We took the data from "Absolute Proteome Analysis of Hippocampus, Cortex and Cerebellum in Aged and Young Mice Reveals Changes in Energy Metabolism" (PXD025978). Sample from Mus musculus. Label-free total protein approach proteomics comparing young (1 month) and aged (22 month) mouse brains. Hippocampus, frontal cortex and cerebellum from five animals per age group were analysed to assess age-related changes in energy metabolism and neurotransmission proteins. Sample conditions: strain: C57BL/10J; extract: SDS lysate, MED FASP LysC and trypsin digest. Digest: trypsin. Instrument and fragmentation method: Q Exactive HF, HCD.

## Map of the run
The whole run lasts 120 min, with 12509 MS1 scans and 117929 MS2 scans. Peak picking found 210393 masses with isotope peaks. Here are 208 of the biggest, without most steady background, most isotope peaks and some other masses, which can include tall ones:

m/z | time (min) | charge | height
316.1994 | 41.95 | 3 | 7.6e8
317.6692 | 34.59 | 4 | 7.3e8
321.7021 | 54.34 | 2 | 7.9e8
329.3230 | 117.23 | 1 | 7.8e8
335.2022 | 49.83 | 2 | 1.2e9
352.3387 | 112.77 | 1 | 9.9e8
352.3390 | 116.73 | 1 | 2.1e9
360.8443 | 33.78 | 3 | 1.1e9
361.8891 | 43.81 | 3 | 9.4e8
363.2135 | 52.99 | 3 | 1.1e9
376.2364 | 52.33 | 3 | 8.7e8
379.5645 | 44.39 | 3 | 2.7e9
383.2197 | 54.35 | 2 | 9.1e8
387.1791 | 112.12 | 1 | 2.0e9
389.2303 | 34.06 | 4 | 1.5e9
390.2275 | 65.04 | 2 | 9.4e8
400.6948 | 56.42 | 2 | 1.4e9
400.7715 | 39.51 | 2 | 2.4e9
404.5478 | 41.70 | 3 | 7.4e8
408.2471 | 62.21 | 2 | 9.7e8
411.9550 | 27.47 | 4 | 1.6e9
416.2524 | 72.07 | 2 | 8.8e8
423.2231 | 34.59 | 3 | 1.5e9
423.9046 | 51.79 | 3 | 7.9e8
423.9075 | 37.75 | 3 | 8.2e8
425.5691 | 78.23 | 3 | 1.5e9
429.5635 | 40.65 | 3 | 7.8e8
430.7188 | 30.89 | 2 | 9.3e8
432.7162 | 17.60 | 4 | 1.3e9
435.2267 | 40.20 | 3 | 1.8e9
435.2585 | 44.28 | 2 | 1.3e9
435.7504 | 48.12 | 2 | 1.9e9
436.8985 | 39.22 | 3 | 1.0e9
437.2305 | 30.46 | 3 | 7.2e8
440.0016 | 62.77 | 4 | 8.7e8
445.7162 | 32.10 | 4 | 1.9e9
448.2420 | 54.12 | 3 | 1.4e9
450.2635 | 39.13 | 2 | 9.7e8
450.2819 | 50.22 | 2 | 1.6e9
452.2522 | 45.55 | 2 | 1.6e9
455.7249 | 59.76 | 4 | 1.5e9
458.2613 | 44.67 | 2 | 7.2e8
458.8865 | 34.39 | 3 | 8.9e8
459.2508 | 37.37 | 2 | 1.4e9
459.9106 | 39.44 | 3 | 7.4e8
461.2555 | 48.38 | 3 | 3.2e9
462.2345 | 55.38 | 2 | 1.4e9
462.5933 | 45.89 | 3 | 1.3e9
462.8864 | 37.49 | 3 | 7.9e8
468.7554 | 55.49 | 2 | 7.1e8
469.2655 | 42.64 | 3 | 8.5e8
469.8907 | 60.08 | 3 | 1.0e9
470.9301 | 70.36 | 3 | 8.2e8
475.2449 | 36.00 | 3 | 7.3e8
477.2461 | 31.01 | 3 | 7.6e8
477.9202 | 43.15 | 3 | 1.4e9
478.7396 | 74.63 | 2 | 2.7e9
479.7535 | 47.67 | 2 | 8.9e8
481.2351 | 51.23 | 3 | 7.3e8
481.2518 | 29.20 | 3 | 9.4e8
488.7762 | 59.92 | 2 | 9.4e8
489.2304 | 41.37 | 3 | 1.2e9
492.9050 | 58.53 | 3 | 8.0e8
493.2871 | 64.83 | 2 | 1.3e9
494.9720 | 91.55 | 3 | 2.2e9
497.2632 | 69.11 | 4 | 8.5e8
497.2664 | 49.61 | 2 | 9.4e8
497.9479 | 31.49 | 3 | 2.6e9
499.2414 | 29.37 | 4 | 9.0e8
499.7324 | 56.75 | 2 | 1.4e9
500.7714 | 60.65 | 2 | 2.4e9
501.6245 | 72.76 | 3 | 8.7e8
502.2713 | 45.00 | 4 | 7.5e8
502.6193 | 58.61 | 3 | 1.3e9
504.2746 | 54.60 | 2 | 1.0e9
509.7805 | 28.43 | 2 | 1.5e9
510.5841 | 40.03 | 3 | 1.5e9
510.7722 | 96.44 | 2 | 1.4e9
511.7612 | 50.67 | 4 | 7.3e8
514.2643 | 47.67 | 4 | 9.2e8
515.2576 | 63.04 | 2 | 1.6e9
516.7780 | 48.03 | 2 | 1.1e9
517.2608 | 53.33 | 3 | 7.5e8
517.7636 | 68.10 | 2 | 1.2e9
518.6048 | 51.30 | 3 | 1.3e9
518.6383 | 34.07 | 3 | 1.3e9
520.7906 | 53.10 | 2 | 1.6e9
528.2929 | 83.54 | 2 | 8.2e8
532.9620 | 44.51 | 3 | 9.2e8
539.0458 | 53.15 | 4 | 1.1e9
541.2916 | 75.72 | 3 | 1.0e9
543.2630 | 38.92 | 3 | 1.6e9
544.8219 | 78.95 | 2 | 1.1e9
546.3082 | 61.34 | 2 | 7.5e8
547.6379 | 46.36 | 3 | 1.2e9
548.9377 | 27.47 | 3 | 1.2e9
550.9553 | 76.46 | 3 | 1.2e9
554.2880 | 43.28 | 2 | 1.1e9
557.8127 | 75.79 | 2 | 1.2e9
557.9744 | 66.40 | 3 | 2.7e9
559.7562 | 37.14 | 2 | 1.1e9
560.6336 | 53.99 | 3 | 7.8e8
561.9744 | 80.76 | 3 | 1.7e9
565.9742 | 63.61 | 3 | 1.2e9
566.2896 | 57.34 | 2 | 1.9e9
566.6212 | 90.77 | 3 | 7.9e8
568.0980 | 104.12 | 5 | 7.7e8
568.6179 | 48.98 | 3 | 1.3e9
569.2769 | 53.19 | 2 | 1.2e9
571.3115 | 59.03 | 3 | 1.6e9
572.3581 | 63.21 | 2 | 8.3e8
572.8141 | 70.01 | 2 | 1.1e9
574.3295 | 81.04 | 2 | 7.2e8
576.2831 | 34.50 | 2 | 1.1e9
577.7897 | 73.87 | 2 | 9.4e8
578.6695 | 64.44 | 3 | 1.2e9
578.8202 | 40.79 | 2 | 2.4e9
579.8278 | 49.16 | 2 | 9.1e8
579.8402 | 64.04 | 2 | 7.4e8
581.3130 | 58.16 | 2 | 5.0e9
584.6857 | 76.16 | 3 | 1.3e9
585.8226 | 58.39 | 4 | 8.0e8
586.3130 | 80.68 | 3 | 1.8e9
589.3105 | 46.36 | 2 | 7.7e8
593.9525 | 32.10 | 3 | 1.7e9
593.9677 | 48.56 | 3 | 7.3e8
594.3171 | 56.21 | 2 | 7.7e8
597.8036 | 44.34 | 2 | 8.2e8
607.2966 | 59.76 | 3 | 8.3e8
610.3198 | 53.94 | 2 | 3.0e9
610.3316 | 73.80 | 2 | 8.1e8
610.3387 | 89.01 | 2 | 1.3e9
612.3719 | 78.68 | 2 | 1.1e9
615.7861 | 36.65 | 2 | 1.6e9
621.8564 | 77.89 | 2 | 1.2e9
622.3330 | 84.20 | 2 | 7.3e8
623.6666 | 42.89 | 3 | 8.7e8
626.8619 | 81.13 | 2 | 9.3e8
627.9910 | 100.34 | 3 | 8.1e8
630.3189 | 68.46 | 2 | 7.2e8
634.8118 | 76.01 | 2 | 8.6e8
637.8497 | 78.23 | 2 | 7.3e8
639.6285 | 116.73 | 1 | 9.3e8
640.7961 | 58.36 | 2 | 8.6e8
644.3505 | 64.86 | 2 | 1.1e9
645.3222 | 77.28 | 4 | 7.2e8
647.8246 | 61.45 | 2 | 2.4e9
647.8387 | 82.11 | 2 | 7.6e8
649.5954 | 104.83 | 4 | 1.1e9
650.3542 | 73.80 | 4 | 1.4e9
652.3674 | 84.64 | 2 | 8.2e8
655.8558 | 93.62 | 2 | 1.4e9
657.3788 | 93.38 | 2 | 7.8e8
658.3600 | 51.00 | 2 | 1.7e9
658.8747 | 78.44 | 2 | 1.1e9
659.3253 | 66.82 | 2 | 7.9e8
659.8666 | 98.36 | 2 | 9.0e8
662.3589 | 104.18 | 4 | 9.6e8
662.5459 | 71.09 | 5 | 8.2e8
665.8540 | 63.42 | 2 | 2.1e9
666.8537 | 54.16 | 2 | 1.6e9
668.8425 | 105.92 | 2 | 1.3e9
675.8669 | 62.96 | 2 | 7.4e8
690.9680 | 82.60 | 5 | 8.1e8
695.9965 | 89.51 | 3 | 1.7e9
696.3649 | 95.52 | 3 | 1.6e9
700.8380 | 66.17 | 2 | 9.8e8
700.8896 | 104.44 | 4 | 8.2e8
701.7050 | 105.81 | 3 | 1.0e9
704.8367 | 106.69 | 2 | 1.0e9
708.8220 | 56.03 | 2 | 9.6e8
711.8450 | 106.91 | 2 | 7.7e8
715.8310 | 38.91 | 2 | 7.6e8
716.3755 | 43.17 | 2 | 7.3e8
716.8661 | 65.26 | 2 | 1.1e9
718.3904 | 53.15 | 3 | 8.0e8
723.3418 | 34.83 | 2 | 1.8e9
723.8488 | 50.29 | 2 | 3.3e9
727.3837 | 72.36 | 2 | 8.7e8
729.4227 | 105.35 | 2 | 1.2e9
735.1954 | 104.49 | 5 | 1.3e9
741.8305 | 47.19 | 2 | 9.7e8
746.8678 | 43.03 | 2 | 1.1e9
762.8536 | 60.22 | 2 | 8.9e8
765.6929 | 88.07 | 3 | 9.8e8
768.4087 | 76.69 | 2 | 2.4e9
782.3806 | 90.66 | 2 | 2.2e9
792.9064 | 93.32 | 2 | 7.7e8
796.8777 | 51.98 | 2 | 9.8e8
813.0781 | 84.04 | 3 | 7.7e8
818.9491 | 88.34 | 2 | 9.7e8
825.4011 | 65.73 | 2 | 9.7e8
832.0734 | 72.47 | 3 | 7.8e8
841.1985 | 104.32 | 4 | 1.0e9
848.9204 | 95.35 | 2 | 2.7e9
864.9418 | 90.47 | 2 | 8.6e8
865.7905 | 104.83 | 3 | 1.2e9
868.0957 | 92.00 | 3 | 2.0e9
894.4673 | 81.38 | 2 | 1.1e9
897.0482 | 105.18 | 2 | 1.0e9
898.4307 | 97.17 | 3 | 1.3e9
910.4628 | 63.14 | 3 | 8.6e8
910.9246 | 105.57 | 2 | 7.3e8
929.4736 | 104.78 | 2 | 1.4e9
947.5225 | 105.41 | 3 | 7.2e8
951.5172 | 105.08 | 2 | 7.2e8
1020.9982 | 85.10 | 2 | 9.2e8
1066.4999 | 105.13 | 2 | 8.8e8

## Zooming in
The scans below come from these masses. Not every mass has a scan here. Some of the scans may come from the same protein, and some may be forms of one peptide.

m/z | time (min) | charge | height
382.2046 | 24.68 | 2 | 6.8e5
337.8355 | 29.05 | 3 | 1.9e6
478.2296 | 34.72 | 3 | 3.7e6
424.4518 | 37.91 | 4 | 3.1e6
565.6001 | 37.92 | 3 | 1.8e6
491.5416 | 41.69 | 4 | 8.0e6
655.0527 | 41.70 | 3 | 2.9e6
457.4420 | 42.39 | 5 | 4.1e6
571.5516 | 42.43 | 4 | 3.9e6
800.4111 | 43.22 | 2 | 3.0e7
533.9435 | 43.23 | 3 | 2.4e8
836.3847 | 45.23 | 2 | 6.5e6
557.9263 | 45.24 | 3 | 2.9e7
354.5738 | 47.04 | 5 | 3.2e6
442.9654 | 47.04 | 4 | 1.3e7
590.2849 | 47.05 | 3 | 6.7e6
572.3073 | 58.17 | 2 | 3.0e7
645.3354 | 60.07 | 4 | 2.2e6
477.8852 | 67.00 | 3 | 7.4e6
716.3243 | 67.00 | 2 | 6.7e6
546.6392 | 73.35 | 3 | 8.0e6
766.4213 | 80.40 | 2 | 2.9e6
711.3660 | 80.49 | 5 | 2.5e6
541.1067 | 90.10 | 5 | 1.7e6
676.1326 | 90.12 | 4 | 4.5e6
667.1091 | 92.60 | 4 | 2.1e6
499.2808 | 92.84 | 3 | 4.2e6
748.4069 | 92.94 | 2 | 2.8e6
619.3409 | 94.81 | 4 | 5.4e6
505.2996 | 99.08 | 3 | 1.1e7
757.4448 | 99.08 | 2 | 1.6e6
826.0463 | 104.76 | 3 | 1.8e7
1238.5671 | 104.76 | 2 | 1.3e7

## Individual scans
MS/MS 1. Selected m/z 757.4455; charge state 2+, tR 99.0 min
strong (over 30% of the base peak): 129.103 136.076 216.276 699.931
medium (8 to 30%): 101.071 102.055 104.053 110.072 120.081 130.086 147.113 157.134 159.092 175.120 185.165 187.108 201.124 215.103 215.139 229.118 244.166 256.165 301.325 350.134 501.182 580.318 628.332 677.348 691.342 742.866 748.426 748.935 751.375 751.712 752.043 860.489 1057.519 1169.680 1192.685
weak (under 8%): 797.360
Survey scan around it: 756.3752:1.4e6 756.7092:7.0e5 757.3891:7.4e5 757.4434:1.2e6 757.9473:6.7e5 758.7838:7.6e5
Peak annotations: 101.071 (immonium Q); 120.081 (immonium F); 175.120 (y1); 187.108 (a2); 215.103 (b2); 699.931 (y12(2+)); 748.426 (parent-H2O(2+)); 748.935 (parent-NH3(2+)); 860.489 (y7); 1169.680 (y10-NH3); 1192.685 (b11)
Possible sequences:
1. DVIGLRISPLQFR | 90%
From: Coatomer subunit alpha (Copa, Q8CIE6)

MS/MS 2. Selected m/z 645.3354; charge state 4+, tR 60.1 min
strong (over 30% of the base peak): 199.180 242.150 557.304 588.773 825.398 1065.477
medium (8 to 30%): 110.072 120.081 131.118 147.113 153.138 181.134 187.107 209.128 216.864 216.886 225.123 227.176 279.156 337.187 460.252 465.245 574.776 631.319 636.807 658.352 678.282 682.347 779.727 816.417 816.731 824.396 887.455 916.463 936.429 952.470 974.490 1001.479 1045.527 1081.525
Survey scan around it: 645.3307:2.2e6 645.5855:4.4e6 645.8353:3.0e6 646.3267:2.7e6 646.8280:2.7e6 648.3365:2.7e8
Peak annotations: 110.072 (immonium H); 225.123 (b2-NH3); 242.150 (b2); 279.156 (y5(2+)); 460.252 (y4); 557.304 (y5); 658.352 (y6); 779.727 (y23(3+)); 816.417 (y8); 887.455 (y9); 916.463 (b18-H2O(2+)); 952.470 (b19-NH3(2+)); 974.490 (y10); 1045.527 (y11)
Possible sequences:
1. IQLQDAGRLAVCHQASASATPTSRP | 90%
From: Mitochondrial glutamate carrier 2 (Slc25a18, Q9DB41)

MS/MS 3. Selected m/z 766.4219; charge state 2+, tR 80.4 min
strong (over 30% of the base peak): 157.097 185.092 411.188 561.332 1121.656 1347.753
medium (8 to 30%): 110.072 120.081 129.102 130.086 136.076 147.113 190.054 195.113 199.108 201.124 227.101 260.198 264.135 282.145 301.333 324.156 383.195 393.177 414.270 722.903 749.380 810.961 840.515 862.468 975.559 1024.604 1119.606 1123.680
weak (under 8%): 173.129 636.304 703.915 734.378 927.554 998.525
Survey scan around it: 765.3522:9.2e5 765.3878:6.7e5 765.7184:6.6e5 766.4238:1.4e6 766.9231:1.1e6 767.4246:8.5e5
Peak annotations: 129.102 (y1-H2O); 130.086 (y1-NH3); 147.113 (y1); 157.097 (a2); 185.092 (b2); 195.113 (int PP); 199.108 (int PE-CO); 227.101 (int PE); 260.198 (y2); 264.135 (b3-H2O); 282.145 (b3); 324.156 (int PPE); 383.195 (a4); 393.177 (b4-H2O); 411.188 (b4); 561.332 (y10(2+)); 636.304 (int PPSPQE); 722.903 (y13(2+)); 840.515 (y7); 927.554 (y8); 1024.604 (y9); 1121.656 (y10); 1347.753 (y12)
Possible sequences:
1. SPPEPPSPQEILIK | 99%
From: Protein FAM171A2 (Fam171a2, A2A699)

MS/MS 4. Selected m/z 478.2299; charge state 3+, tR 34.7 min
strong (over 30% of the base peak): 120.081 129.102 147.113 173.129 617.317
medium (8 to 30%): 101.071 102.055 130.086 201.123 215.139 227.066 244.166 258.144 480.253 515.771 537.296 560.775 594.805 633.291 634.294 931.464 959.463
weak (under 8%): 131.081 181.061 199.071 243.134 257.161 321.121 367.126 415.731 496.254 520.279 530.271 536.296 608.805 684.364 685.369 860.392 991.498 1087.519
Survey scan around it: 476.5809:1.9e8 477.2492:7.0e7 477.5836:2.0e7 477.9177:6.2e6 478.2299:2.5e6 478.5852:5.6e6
Peak annotations: 102.055 (a1); 129.102 (y1-H2O); 130.086 (y1-NH3); 147.113 (y1); 227.066 (b2-H2O); 415.731 (y7(2+)); 480.253 (y8(2+)); 515.771 (y9(2+)); 594.805 (y11(2+))
Possible sequences:
1. EDGTAEERMGPLK | 90%
From: GPI-anchor transamidase (Pigk, Q9CXY9)

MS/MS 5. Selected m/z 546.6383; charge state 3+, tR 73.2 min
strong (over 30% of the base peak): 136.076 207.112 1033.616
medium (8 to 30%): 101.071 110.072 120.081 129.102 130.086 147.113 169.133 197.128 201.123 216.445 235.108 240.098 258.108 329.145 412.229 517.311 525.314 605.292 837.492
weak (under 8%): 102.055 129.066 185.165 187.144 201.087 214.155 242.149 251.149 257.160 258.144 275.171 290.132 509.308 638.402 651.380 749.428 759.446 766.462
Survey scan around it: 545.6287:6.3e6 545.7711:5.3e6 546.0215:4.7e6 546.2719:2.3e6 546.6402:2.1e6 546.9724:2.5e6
Peak annotations: 101.071 (immonium Q); 102.055 (immonium E); 110.072 (immonium H); 129.102 (y1-H2O); 130.086 (y1-NH3); 136.076 (immonium Y); 147.113 (y1); 169.133 (int PV-CO); 197.128 (int PV); 201.087 (int AE); 207.112 (a2); 214.155 (int QL-CO); 235.108 (b2); 240.098 (int EQ-H2O); 242.149 (int QL); 251.149 (int IH); 257.160 (y2-H2O); 258.108 (int EQ); 258.144 (y2-NH3); 275.171 (y2); 329.145 (int AEQ); 412.229 (y3); 509.308 (int PVAQI); 517.311 (y9(2+)); 525.314 (y4); 605.292 (b5); 638.402 (y5); 749.428 (y6-NH3); 766.462 (y6); 837.492 (y7); 1033.616 (y9)
Possible sequences:
1. YAEQLPVAQIIHQK | 99%
From: GPI-anchor transamidase (Pigk, Q9CXY9)

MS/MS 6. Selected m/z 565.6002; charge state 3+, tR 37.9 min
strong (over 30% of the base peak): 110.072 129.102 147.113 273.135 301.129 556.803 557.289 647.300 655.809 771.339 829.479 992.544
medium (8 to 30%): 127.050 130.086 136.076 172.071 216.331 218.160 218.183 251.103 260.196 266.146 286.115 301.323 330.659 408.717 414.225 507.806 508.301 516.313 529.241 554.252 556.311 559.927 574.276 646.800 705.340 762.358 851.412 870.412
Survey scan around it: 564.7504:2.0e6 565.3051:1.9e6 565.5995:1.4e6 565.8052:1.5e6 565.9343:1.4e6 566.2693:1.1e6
Peak annotations: 136.076 (immonium Y); 172.071 (b2); 266.146 (y4(2+)); 286.115 (b3); 408.717 (y6(2+)); 559.927 (parent-NH3(3+)); 574.276 (y9(2+)); 646.800 (y10-H2O(2+)); 647.300 (y10-NH3(2+)); 655.809 (y10(2+)); 705.340 (y11(2+)); 762.358 (y12(2+))
Possible sequences:
1. GNNVYCLDRECRPR | 90%
From: Coatomer subunit alpha (Copa, Q8CIE6)
Further peaks fit a co-eluting peptide: HYLDNQVIK/2 at m/z 565.31, with 147.113 (y1); 260.196 (y2); 301.129 (b2); 529.241 (b4); 771.339 (b6); 829.479 (y7); 870.412 (b7); 992.544 (y8)

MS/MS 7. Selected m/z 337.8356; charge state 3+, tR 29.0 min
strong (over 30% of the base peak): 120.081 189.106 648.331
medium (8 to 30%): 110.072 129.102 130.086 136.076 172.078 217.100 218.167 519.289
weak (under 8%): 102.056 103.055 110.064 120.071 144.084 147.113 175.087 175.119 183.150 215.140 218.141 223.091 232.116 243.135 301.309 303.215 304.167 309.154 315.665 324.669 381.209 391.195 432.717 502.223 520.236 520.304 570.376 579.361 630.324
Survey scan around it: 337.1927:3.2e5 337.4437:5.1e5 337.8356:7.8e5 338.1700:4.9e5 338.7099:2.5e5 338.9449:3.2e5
Peak annotations: 102.056 (immonium E); 120.081 (immonium F); 129.102 (y1-H2O); 130.086 (y1-NH3); 147.113 (y1); 189.106 (int CL-CO); 215.140 (int LE-CO); 217.100 (int CL); 223.091 (a2); 243.135 (int LE); 303.215 (y2); 315.665 (y5-H2O(2+)); 324.669 (y5(2+)); 381.209 (y6(2+)); 432.717 (y7(2+)); 502.223 (int ESER); 519.289 (y4); 630.324 (y5-H2O); 648.331 (y5)
Possible sequences:
1. FCLESERK | 99%
From: Polyadenylate-binding protein-interacting protein 1 (Paip1, Q8VE62)

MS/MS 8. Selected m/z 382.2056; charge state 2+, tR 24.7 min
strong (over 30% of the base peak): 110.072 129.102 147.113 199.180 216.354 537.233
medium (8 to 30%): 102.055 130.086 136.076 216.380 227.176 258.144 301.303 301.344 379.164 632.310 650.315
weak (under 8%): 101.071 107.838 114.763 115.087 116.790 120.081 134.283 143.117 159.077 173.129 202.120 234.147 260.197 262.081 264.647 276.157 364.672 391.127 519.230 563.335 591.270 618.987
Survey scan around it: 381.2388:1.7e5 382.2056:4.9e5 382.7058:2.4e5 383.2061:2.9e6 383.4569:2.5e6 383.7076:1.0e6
Peak annotations: 102.055 (immonium E); 129.102 (y1-H2O); 130.086 (y1-NH3); 147.113 (y1); 159.077 (int SA); 199.180 (a2); 227.176 (b2); 258.144 (y2-H2O); 276.157 (y2); 379.164 (y3); 391.127 (int SACE); 537.233 (y5); 632.310 (y6-H2O); 650.315 (y6)
Possible sequences:
1. ILSACEK | 99%
From: Coatomer subunit alpha (Copa, Q8CIE6)

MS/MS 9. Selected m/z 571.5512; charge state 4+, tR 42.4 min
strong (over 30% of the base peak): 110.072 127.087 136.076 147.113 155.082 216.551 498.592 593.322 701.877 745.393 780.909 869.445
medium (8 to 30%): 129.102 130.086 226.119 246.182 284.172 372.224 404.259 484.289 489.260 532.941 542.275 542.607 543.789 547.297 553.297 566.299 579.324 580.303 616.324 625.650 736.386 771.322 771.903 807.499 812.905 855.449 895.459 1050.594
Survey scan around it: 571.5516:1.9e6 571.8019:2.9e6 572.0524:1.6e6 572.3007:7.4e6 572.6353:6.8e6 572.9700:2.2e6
Peak annotations: 110.072 (immonium H); 129.102 (y1-H2O); 130.086 (y1-NH3); 136.076 (immonium Y); 147.113 (y1); 246.182 (y2); 498.592 (b13(3+)); 542.275 (b14(3+)); 542.607 (b14(3+)+i); 543.789 (b9(2+)); 593.322 (b10(2+)); 625.650 (b16(3+)); 812.905 (b14(2+)); 869.445 (b15(2+))
Possible sequences:
1. LERERPAYAVHGNMLHYVK | 90%
From: Coatomer subunit alpha (Copa, Q8CIE6)

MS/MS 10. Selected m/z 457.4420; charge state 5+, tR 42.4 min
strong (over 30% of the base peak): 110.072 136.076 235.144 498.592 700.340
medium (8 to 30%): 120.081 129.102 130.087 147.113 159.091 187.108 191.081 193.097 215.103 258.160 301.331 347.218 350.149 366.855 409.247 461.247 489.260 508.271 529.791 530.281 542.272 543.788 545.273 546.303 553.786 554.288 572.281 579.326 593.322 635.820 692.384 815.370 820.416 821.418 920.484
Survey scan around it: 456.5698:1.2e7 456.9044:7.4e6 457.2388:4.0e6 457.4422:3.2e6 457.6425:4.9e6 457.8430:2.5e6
The same neutral mass as scan 9, at another charge and at about the same time. Recurring here: scan 9's b9(2+), b10(2+), b13(3+), b14(3+) and y1.
Peak annotations: 110.072 (immonium H); 129.102 (y1-H2O); 130.087 (y1-NH3); 136.076 (immonium Y); 147.113 (y1); 366.855 (y9(3+)); 409.247 (y3); 498.592 (b13(3+)); 508.271 (b8(2+)); 542.272 (b14(3+)); 543.788 (b9(2+)); 546.303 (y4); 593.322 (b10(2+))
Possible sequences:
1. LERERPAYAVHGNMLHYVK | 90%
From: Coatomer subunit alpha (Copa, Q8CIE6)

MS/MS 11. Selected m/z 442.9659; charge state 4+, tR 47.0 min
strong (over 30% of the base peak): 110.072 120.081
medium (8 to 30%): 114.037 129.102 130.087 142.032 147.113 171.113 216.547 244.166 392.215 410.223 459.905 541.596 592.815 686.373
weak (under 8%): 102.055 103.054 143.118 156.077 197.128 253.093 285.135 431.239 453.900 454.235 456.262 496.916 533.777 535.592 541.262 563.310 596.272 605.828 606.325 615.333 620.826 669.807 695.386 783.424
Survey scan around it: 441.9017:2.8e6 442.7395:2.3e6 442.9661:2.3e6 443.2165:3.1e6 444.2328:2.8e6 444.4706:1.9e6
Peak annotations: 102.055 (immonium E); 110.072 (immonium H); 120.081 (immonium F); 129.102 (y1-H2O); 130.087 (y1-NH3); 143.118 (int GI-CO); 147.113 (y1); 171.113 (int GI); 197.128 (int PV); 253.093 (int HD); 285.135 (int FH); 431.239 (y3); 459.905 (y12(3+)); 541.262 (y14(3+)); 541.596 (y14(3+)+i); 563.310 (y10(2+)); 620.826 (y11(2+)); 669.807 (b12(2+))
Possible sequences:
1. FDEHDGPVRGIDFHK | 90%
From: Coatomer subunit alpha (Copa, Q8CIE6)

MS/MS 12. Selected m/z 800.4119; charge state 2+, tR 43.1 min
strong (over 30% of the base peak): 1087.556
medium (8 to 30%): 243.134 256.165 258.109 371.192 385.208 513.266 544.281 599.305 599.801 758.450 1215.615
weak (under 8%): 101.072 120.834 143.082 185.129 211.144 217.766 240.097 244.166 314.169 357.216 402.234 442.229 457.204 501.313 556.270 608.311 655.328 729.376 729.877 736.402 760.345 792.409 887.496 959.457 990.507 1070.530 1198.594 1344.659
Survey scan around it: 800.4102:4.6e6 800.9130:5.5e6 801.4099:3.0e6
Peak annotations: 101.072 (immonium Q); 143.082 (b2); 185.129 (int AL); 240.097 (int EQ-H2O); 243.134 (int LE); 244.166 (y2); 256.165 (b3); 258.109 (int EQ); 314.169 (int ALE); 357.216 (a4); 371.192 (int LEQ); 385.208 (b4); 442.229 (int ALEQ); 501.313 (y4); 513.266 (b5); 544.281 (y10(2+)); 599.305 (y11-H2O(2+)); 599.801 (y11-NH3(2+)); 608.311 (y11(2+)); 729.376 (y13(2+)); 729.877 (y13(2+)+i); 758.450 (y7); 887.496 (y8); 990.507 (y9); 1070.530 (y10-NH3); 1087.556 (y10); 1198.594 (y11-NH3); 1215.615 (y11); 1344.659 (y12)
Possible sequences:
1. AALEQPCEGSLTRPK | 99%
From: Complexin-2 (Cplx2, P84086)

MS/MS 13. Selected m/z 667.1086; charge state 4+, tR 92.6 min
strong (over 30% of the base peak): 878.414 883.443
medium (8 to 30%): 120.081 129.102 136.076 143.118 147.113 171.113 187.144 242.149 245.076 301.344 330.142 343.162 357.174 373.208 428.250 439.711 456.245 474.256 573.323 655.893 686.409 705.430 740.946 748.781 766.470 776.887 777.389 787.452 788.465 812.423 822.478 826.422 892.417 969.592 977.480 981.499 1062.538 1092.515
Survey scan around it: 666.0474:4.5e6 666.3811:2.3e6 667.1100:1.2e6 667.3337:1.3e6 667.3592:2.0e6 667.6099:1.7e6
Peak annotations: 120.081 (immonium F); 129.102 (y1-H2O); 136.076 (immonium Y); 147.113 (y1); 242.149 (int AAV); 373.208 (y3); 428.250 (int VNLT); 456.245 (y4-H2O); 474.256 (y4); 573.323 (y5); 686.409 (y6); 776.887 (b15(2+)); 777.389 (b15(2+)+i); 787.452 (y7); 826.422 (b16(2+)); 883.443 (b17(2+)); 981.499 (b19-H2O(2+))
Possible sequences:
1. TARAEGFLGMYRGAAVNLTLVTPEK | 90%
From: Mitochondrial glutamate carrier 2 (Slc25a18, Q9DB41)

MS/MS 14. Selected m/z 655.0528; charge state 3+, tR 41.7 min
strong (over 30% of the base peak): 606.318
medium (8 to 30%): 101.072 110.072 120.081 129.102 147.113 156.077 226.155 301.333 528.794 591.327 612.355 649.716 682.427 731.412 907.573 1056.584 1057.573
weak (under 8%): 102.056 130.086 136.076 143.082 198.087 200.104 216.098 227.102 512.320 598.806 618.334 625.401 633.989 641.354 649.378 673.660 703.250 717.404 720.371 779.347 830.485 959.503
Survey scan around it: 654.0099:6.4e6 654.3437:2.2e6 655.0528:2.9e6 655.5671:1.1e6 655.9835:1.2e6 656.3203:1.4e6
Peak annotations: 101.072 (immonium Q); 102.056 (immonium E); 129.102 (y1-H2O); 130.086 (y1-NH3); 147.113 (y1); 512.320 (b4); 528.794 (y9(2+)); 625.401 (b5); 649.378 (parent-NH3(3+)); 649.716 (parent-NH3(3+)+i); 682.427 (b6); 731.412 (y6); 830.485 (y7); 907.573 (b8); 1056.584 (y9)
Possible sequences:
1. RLLELGPKPEVAQQTRK | 90%
From: Coatomer subunit alpha (Copa, Q8CIE6)

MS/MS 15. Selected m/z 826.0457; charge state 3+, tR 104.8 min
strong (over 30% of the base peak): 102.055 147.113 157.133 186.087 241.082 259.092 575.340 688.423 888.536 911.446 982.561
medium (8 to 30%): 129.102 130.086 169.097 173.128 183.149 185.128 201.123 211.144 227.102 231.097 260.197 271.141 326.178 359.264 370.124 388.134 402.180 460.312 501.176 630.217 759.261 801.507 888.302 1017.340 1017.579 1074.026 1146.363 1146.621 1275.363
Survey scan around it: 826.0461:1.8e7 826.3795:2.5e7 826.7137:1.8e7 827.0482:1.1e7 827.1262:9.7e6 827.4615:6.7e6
Peak annotations: 102.055 (immonium E); 129.102 (y1-H2O); 130.086 (y1-NH3); 147.113 (y1); 157.133 (a2); 185.128 (b2); 260.197 (y2); 359.264 (y3); 370.124 (int EEE-H2O); 388.134 (int EEE); 460.312 (y4); 501.176 (int PAGCGD); 575.340 (y5); 688.423 (y6); 801.507 (y7); 888.536 (y8); 1017.579 (y9); 1146.621 (y10)
Possible sequences:
1. AIPAGCGDEEEEEEESILDTVLK | 99%
From: Complexin-2 (Cplx2, P84086)

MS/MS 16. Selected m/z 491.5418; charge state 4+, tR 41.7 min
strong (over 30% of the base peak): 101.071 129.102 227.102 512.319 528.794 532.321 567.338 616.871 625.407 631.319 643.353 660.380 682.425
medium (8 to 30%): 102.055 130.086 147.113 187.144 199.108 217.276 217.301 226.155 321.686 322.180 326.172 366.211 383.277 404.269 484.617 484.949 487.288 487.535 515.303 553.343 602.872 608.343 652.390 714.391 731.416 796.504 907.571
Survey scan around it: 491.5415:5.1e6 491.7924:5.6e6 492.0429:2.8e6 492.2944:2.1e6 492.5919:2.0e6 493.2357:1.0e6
Same neutral mass as scan 14, in a different charge state and at about the same time. Shared peaks include scan 14's b4, b5, b6, b8, y1, y6 and y9(2+).
Peak annotations: 101.071 (immonium Q); 102.055 (immonium E); 129.102 (y1-H2O); 130.086 (y1-NH3); 147.113 (y1); 199.108 (int PE-CO); 226.155 (int PK); 227.102 (int PE); 321.686 (y5-H2O(2+)); 322.180 (y5-NH3(2+)); 326.172 (int PEV); 366.211 (y6(2+)); 383.277 (b3); 484.617 (y13(3+)); 484.949 (y13(3+)+i); 487.288 (parent-NH3(4+)); 487.535 (parent-NH3(4+)+i); 512.319 (b4); 528.794 (y9(2+)); 532.321 (y4); 567.338 (b10(2+)); 616.871 (b11(2+)); 625.407 (b5); 643.353 (y5-NH3); 652.390 (b12(2+)); 660.380 (y5); 682.425 (b6); 714.391 (y6-NH3); 731.416 (y6); 907.571 (b8)
Possible sequences:
1. RLLELGPKPEVAQQTRK | 99%
From: Coatomer subunit alpha (Copa, Q8CIE6)

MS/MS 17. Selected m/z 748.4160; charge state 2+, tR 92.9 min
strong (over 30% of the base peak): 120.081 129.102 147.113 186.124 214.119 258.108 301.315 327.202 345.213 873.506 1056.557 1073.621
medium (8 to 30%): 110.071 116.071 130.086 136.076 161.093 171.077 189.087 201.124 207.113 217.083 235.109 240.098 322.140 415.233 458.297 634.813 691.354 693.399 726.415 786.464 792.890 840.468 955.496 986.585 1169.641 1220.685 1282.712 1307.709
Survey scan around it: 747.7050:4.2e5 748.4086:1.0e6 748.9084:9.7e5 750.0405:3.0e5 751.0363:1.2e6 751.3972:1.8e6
Peak annotations: 120.081 (immonium F); 129.102 (y1-H2O); 130.086 (y1-NH3); 147.113 (y1); 186.124 (a2); 214.119 (b2); 327.202 (b3); 693.399 (y6); 840.468 (y7); 955.496 (y8); 1056.557 (y9); 1169.641 (y10); 1282.712 (y11)
Possible sequences:
1. NVLITDFFGSVRK | 99%
From: GPI-anchor transamidase (Pigk, Q9CXY9)

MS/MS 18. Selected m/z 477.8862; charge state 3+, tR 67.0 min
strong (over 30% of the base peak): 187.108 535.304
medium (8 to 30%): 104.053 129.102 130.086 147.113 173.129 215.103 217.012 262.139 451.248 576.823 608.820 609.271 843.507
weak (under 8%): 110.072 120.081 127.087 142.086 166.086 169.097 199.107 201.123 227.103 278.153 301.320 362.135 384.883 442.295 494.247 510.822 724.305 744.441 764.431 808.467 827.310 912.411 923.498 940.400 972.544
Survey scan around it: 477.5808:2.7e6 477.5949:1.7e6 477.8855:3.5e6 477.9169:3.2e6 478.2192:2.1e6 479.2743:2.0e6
Peak annotations: 104.053 (immonium M); 129.102 (y1-H2O); 130.086 (y1-NH3); 147.113 (y1); 187.108 (a2); 215.103 (b2); 278.153 (y2); 494.247 (y4); 609.271 (y5)
Possible sequences:
1. DVYRGMTDCLMK | 90%
From: Mitochondrial glutamate carrier 2 (Slc25a18, Q9DB41)
Further peaks fit a co-eluting peptide: DVM[Oxidation]PEVNRVLDK/3 at m/z 477.58, with 262.139 (y2); 362.135 (b3); 744.441 (y6); 843.507 (y7); 972.544 (y8)

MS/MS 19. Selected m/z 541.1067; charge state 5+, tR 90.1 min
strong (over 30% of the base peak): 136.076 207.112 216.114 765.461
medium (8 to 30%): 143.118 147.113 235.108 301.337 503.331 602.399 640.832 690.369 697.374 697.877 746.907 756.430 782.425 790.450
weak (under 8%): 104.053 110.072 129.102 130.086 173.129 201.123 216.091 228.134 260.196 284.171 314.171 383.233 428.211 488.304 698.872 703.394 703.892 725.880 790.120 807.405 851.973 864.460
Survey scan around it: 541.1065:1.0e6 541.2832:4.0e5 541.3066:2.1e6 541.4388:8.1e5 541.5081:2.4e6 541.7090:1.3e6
Peak annotations: 110.072 (immonium H); 129.102 (y1-H2O); 130.086 (y1-NH3); 136.076 (immonium Y); 147.113 (y1); 173.129 (int VT-CO); 201.123 (int VT); 207.112 (a2); 235.108 (b2); 383.233 (y6(2+)); 488.304 (y8(2+)); 503.331 (y4); 602.399 (y5); 756.430 (y20(3+)); 765.461 (y6); 790.120 (y21(3+)); 790.450 (y21(3+)+i)
Possible sequences:
1. YAVTTGDHGIIRTLDLPIYVTRVK | 90%
From: Coatomer subunit alpha (Copa, Q8CIE6)

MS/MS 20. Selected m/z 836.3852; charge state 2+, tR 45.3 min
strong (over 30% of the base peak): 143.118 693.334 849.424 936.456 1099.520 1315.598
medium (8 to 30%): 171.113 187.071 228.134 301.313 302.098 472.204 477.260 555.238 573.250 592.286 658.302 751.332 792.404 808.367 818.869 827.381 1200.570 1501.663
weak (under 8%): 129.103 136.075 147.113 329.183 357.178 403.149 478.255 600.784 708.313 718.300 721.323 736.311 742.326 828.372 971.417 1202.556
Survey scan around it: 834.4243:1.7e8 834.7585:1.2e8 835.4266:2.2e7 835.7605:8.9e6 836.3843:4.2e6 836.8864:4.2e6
Peak annotations: 129.103 (y1-H2O); 136.075 (immonium Y); 143.118 (a2); 147.113 (y1); 171.113 (b2); 187.071 (int GE); 228.134 (b3); 302.098 (int GED); 329.183 (a4); 357.178 (b4); 403.149 (int GEDT); 472.204 (b5); 477.260 (y4); 555.238 (b6-H2O); 573.250 (b6); 592.286 (y5); 600.784 (y11(2+)); 658.302 (y12(2+)); 693.334 (y6); 718.300 (b7-H2O); 736.311 (b7); 742.326 (y14-H2O(2+)); 751.332 (y14(2+)); 792.404 (y7); 827.381 (parent-H2O(2+)); 849.424 (y8); 936.456 (y9); 1099.520 (y10); 1200.570 (y11); 1315.598 (y12); 1501.663 (y14)
Possible sequences:
1. GLGEDTYSGVTDCARK | 99%
From: Mitochondrial glutamate carrier 2 (Slc25a18, Q9DB41)

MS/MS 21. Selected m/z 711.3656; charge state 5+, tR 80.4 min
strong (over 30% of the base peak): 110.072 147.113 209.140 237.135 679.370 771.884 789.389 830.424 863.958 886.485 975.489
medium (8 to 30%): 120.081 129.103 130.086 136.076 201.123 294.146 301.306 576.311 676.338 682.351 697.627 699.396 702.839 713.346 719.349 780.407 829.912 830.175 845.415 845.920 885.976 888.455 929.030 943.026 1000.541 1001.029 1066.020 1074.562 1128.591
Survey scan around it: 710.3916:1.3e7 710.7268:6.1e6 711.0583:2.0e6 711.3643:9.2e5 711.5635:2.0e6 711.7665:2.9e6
Peak annotations: 110.072 (immonium H); 120.081 (immonium F); 129.103 (y1-H2O); 130.086 (y1-NH3); 147.113 (y1); 209.140 (a2); 237.135 (b2); 576.311 (y16(3+)); 699.396 (y13(2+)); 719.349 (b19(3+)); 771.884 (b14(2+)); 780.407 (y21(3+)); 789.389 (b21(3+)); 845.415 (b15(2+)); 845.920 (b15(2+)+i); 863.958 (y16(2+)); 888.455 (y8); 975.489 (y9); 1074.562 (y10)
Possible sequences:
1. HVLEGHDRGVNWAAFHPTMPLIVSGADDRQVK | 90%
From: Coatomer subunit alpha (Copa, Q8CIE6)

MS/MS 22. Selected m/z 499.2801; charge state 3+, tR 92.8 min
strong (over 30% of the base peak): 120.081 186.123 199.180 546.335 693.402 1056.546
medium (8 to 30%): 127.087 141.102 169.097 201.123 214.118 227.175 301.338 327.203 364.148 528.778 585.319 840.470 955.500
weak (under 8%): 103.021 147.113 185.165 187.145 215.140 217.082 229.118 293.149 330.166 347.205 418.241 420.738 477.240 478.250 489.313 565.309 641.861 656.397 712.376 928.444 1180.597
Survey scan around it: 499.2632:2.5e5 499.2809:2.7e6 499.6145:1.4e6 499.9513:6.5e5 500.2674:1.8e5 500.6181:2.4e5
The same neutral mass as scan 17, in a different charge state and at about the same time. The peaks in common include scan 17's b2, b3, y1, y6, y7, y8 and y9.
Peak annotations: 120.081 (immonium F); 147.113 (y1); 186.123 (a2); 187.145 (int IT-CO); 199.180 (int LI-CO); 214.118 (b2); 215.140 (int IT); 217.082 (int TD); 227.175 (int LI); 327.203 (b3); 330.166 (int ITD); 347.205 (y6(2+)); 364.148 (int TDF); 420.738 (y7(2+)); 478.250 (y8(2+)); 489.313 (y4); 528.778 (y9(2+)); 546.335 (y5); 585.319 (y10(2+)); 641.861 (y11(2+)); 693.402 (y6); 840.470 (y7); 955.500 (y8); 1056.546 (y9)
Possible sequences:
1. NVLITDFFGSVRK | 99%
From: GPI-anchor transamidase (Pigk, Q9CXY9)

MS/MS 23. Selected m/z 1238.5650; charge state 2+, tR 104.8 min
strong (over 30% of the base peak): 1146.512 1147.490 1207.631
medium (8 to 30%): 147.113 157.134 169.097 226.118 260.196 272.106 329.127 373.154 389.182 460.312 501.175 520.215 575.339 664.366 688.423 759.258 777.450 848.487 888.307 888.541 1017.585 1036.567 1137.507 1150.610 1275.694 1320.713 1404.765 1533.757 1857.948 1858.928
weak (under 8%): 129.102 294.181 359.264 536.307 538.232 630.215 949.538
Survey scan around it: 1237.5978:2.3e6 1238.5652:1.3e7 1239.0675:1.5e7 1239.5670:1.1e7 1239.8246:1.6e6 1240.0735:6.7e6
Same neutral mass as scan 15, at another charge and at about the same time. Recurring here: that scan's y1, y2, y3, y4, y5, y6, y8 and y9.
Peak annotations: 129.102 (y1-H2O); 147.113 (y1); 157.134 (a2); 226.118 (int PAG); 260.196 (y2); 329.127 (int PAGC); 359.264 (y3); 460.312 (y4); 501.175 (int PAGCGD); 575.339 (y5); 688.423 (y6); 888.541 (y8); 1017.585 (y9); 1137.507 (y21-H2O(2+)); 1146.512 (y21(2+)); 1533.757 (y13)
Possible sequences:
1. AIPAGCGDEEEEEEESILDTVLK | 90%
From: Complexin-2 (Cplx2, P84086)

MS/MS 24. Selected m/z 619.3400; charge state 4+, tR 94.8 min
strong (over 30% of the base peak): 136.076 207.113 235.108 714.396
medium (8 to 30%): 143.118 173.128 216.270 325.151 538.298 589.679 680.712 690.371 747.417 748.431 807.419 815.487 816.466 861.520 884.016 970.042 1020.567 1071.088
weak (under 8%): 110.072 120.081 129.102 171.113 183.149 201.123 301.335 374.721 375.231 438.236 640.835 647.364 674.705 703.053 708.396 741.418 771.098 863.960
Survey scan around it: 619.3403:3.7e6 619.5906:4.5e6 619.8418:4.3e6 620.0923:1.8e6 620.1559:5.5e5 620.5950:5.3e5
Against scan 19, the neutral mass is about 227.17 Da lighter. Shared peaks include scan 19's b2. Moved by the same mass, divided by the ion's charge: that scan's y5 to 375.231 (y3 here), y6 to 538.298 (y4 here), y8(2+) to 374.721 (y6(2+) here), y20(3+) to 680.712 (y18(3+) here), y21(3+) to 714.396 (y19(3+) here).
Peak annotations: 110.072 (immonium H); 136.076 (immonium Y); 143.118 (int AV-CO); 171.113 (int AV); 173.128 (int VT-CO); 201.123 (int VT); 207.113 (a2); 235.108 (b2); 374.721 (y6(2+)); 375.231 (y3); 538.298 (y4); 589.679 (y15(3+)); 680.712 (y18(3+)); 714.396 (y19(3+)); 747.417 (y20(3+)); 748.431 (y6); 771.098 (y21(3+)); 807.419 (b15(2+)); 815.487 (y14(2+)); 861.520 (y7); 863.960 (b16(2+)); 884.016 (y15(2+)); 970.042 (y17(2+)); 1020.567 (y18(2+)); 1071.088 (y19(2+))
Possible sequences:
1. YAVTTGDHGIIRTLDLPIYVTR | 99%
From: Coatomer subunit alpha (Copa, Q8CIE6)

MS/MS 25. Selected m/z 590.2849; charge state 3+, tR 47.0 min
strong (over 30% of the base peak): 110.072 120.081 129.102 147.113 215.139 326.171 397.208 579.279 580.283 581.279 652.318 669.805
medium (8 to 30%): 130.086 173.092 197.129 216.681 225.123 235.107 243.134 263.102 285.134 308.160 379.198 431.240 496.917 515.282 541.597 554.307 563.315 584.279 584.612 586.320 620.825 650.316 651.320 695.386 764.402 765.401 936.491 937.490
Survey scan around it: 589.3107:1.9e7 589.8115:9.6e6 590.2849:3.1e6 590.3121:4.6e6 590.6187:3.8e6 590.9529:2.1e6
The same neutral mass as scan 11, in a different charge state and at about the same time. Recurring here: scan 11's b12(2+), y1, y3, y10(2+) and y11(2+).
Peak annotations: 110.072 (immonium H); 120.081 (immonium F); 129.102 (y1-H2O); 130.086 (y1-NH3); 147.113 (y1); 235.107 (a2); 263.102 (b2); 431.240 (y3); 554.307 (y10-H2O(2+)); 563.315 (y10(2+)); 584.279 (parent-H2O(3+)); 584.612 (parent-NH3(3+)); 620.825 (y11(2+)); 669.805 (b12(2+))
Possible sequences:
1. FDEHDGPVRGIDFHK | 90%
From: Coatomer subunit alpha (Copa, Q8CIE6)

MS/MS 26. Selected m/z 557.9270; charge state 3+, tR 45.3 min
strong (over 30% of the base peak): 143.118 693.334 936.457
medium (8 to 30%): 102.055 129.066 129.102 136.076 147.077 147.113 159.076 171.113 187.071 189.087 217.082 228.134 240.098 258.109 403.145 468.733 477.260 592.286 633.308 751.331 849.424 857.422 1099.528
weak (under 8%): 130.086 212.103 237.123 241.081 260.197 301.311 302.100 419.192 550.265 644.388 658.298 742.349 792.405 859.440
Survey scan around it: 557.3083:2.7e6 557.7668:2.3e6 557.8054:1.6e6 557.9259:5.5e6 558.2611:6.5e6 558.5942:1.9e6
Same neutral mass as scan 20, in a different charge state and at about the same time. Shared peaks include that scan's y5, y6, y7, y8, y9, y10, y12(2+) and y14(2+).
Peak annotations: 102.055 (immonium E); 129.102 (y1-H2O); 130.086 (y1-NH3); 136.076 (immonium Y); 143.118 (a2); 147.113 (y1); 159.076 (int GE-CO); 171.113 (b2); 187.071 (int GE); 189.087 (int DT-CO); 217.082 (int DT); 228.134 (b3); 302.100 (int GED); 403.145 (int GEDT); 468.733 (y9(2+)); 477.260 (y4); 550.265 (y10(2+)); 592.286 (y5); 658.298 (y12(2+)); 693.334 (y6); 751.331 (y14(2+)); 792.405 (y7); 849.424 (y8); 936.457 (y9); 1099.528 (y10)
Possible sequences:
1. GLGEDTYSGVTDCARK | 99%
From: Mitochondrial glutamate carrier 2 (Slc25a18, Q9DB41)

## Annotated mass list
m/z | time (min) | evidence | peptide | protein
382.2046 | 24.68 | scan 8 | ILSACEK | Copa
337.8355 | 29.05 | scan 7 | FCLESERK | Paip1
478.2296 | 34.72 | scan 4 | EDGTAEERMGPLK | Pigk
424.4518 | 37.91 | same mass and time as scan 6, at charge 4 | GNNVYCLDRECRPR | Copa
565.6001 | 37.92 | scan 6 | GNNVYCLDRECRPR | Copa
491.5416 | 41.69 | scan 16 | RLLELGPKPEVAQQTRK | Copa
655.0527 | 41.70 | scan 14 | RLLELGPKPEVAQQTRK | Copa
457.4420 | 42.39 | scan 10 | LERERPAYAVHGNMLHYVK | Copa
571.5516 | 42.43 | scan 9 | LERERPAYAVHGNMLHYVK | Copa
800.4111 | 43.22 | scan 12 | AALEQPCEGSLTRPK | Cplx2
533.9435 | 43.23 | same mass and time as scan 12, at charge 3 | AALEQPCEGSLTRPK | Cplx2
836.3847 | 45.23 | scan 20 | GLGEDTYSGVTDCARK | Slc25a18
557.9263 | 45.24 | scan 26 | GLGEDTYSGVTDCARK | Slc25a18
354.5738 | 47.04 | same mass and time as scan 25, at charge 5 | FDEHDGPVRGIDFHK | Copa
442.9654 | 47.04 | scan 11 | FDEHDGPVRGIDFHK | Copa
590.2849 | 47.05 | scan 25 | FDEHDGPVRGIDFHK | Copa
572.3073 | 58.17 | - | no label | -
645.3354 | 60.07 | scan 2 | IQLQDAGRLAVCHQASASATPTSRP | Slc25a18
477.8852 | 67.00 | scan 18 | DVYRGMTDCLMK | Slc25a18
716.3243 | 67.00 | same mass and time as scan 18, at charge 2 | DVYRGMTDCLMK | Slc25a18
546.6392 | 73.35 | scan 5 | YAEQLPVAQIIHQK | Pigk
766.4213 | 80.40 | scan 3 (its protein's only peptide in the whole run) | SPPEPPSPQEILIK | Fam171a2 (rests on one peptide)
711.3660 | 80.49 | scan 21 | HVLEGHDRGVNWAAFHPTMPLIVSGADDRQVK | Copa
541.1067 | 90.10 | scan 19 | YAVTTGDHGIIRTLDLPIYVTRVK | Copa
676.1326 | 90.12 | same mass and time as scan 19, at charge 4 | YAVTTGDHGIIRTLDLPIYVTRVK | Copa
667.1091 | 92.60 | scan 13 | TARAEGFLGMYRGAAVNLTLVTPEK | Slc25a18
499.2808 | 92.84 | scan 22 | NVLITDFFGSVRK | Pigk
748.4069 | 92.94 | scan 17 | NVLITDFFGSVRK | Pigk
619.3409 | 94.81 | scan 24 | YAVTTGDHGIIRTLDLPIYVTR | Copa
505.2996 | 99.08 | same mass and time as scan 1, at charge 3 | DVIGLRISPLQFR | Copa
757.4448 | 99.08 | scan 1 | DVIGLRISPLQFR | Copa
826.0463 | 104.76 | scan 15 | AIPAGCGDEEEEEEESILDTVLK | Cplx2
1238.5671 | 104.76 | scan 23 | AIPAGCGDEEEEEEESILDTVLK | Cplx2

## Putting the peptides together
- Scans 1, 6, 8, 9, 10, 11, 14, 16, 19, 21, 24 and 25: 9 peptides of Coatomer subunit alpha (Copa, Q8CIE6). These scans cover residues 47-61, 199-230, 319-337, 551-588, 1127-1150 and 1212-1224 of its 1224 residues.
- Scans 2, 13, 18, 20 and 26: 4 peptides of Mitochondrial glutamate carrier 2 (Slc25a18, Q9DB41). These scans cover residues 48-84, 133-157 and 260-275 of its 320 residues.
- Scans 4, 5, 17 and 22: 3 peptides of GPI-anchor transamidase (Pigk, Q9CXY9). These scans cover residues 297-309 and 332-358 of its 395 residues.
- Scans 12, 15 and 23: 2 peptides of Complexin-2 (Cplx2, P84086). These scans cover residues 84-98 and 100-122 of its 134 residues.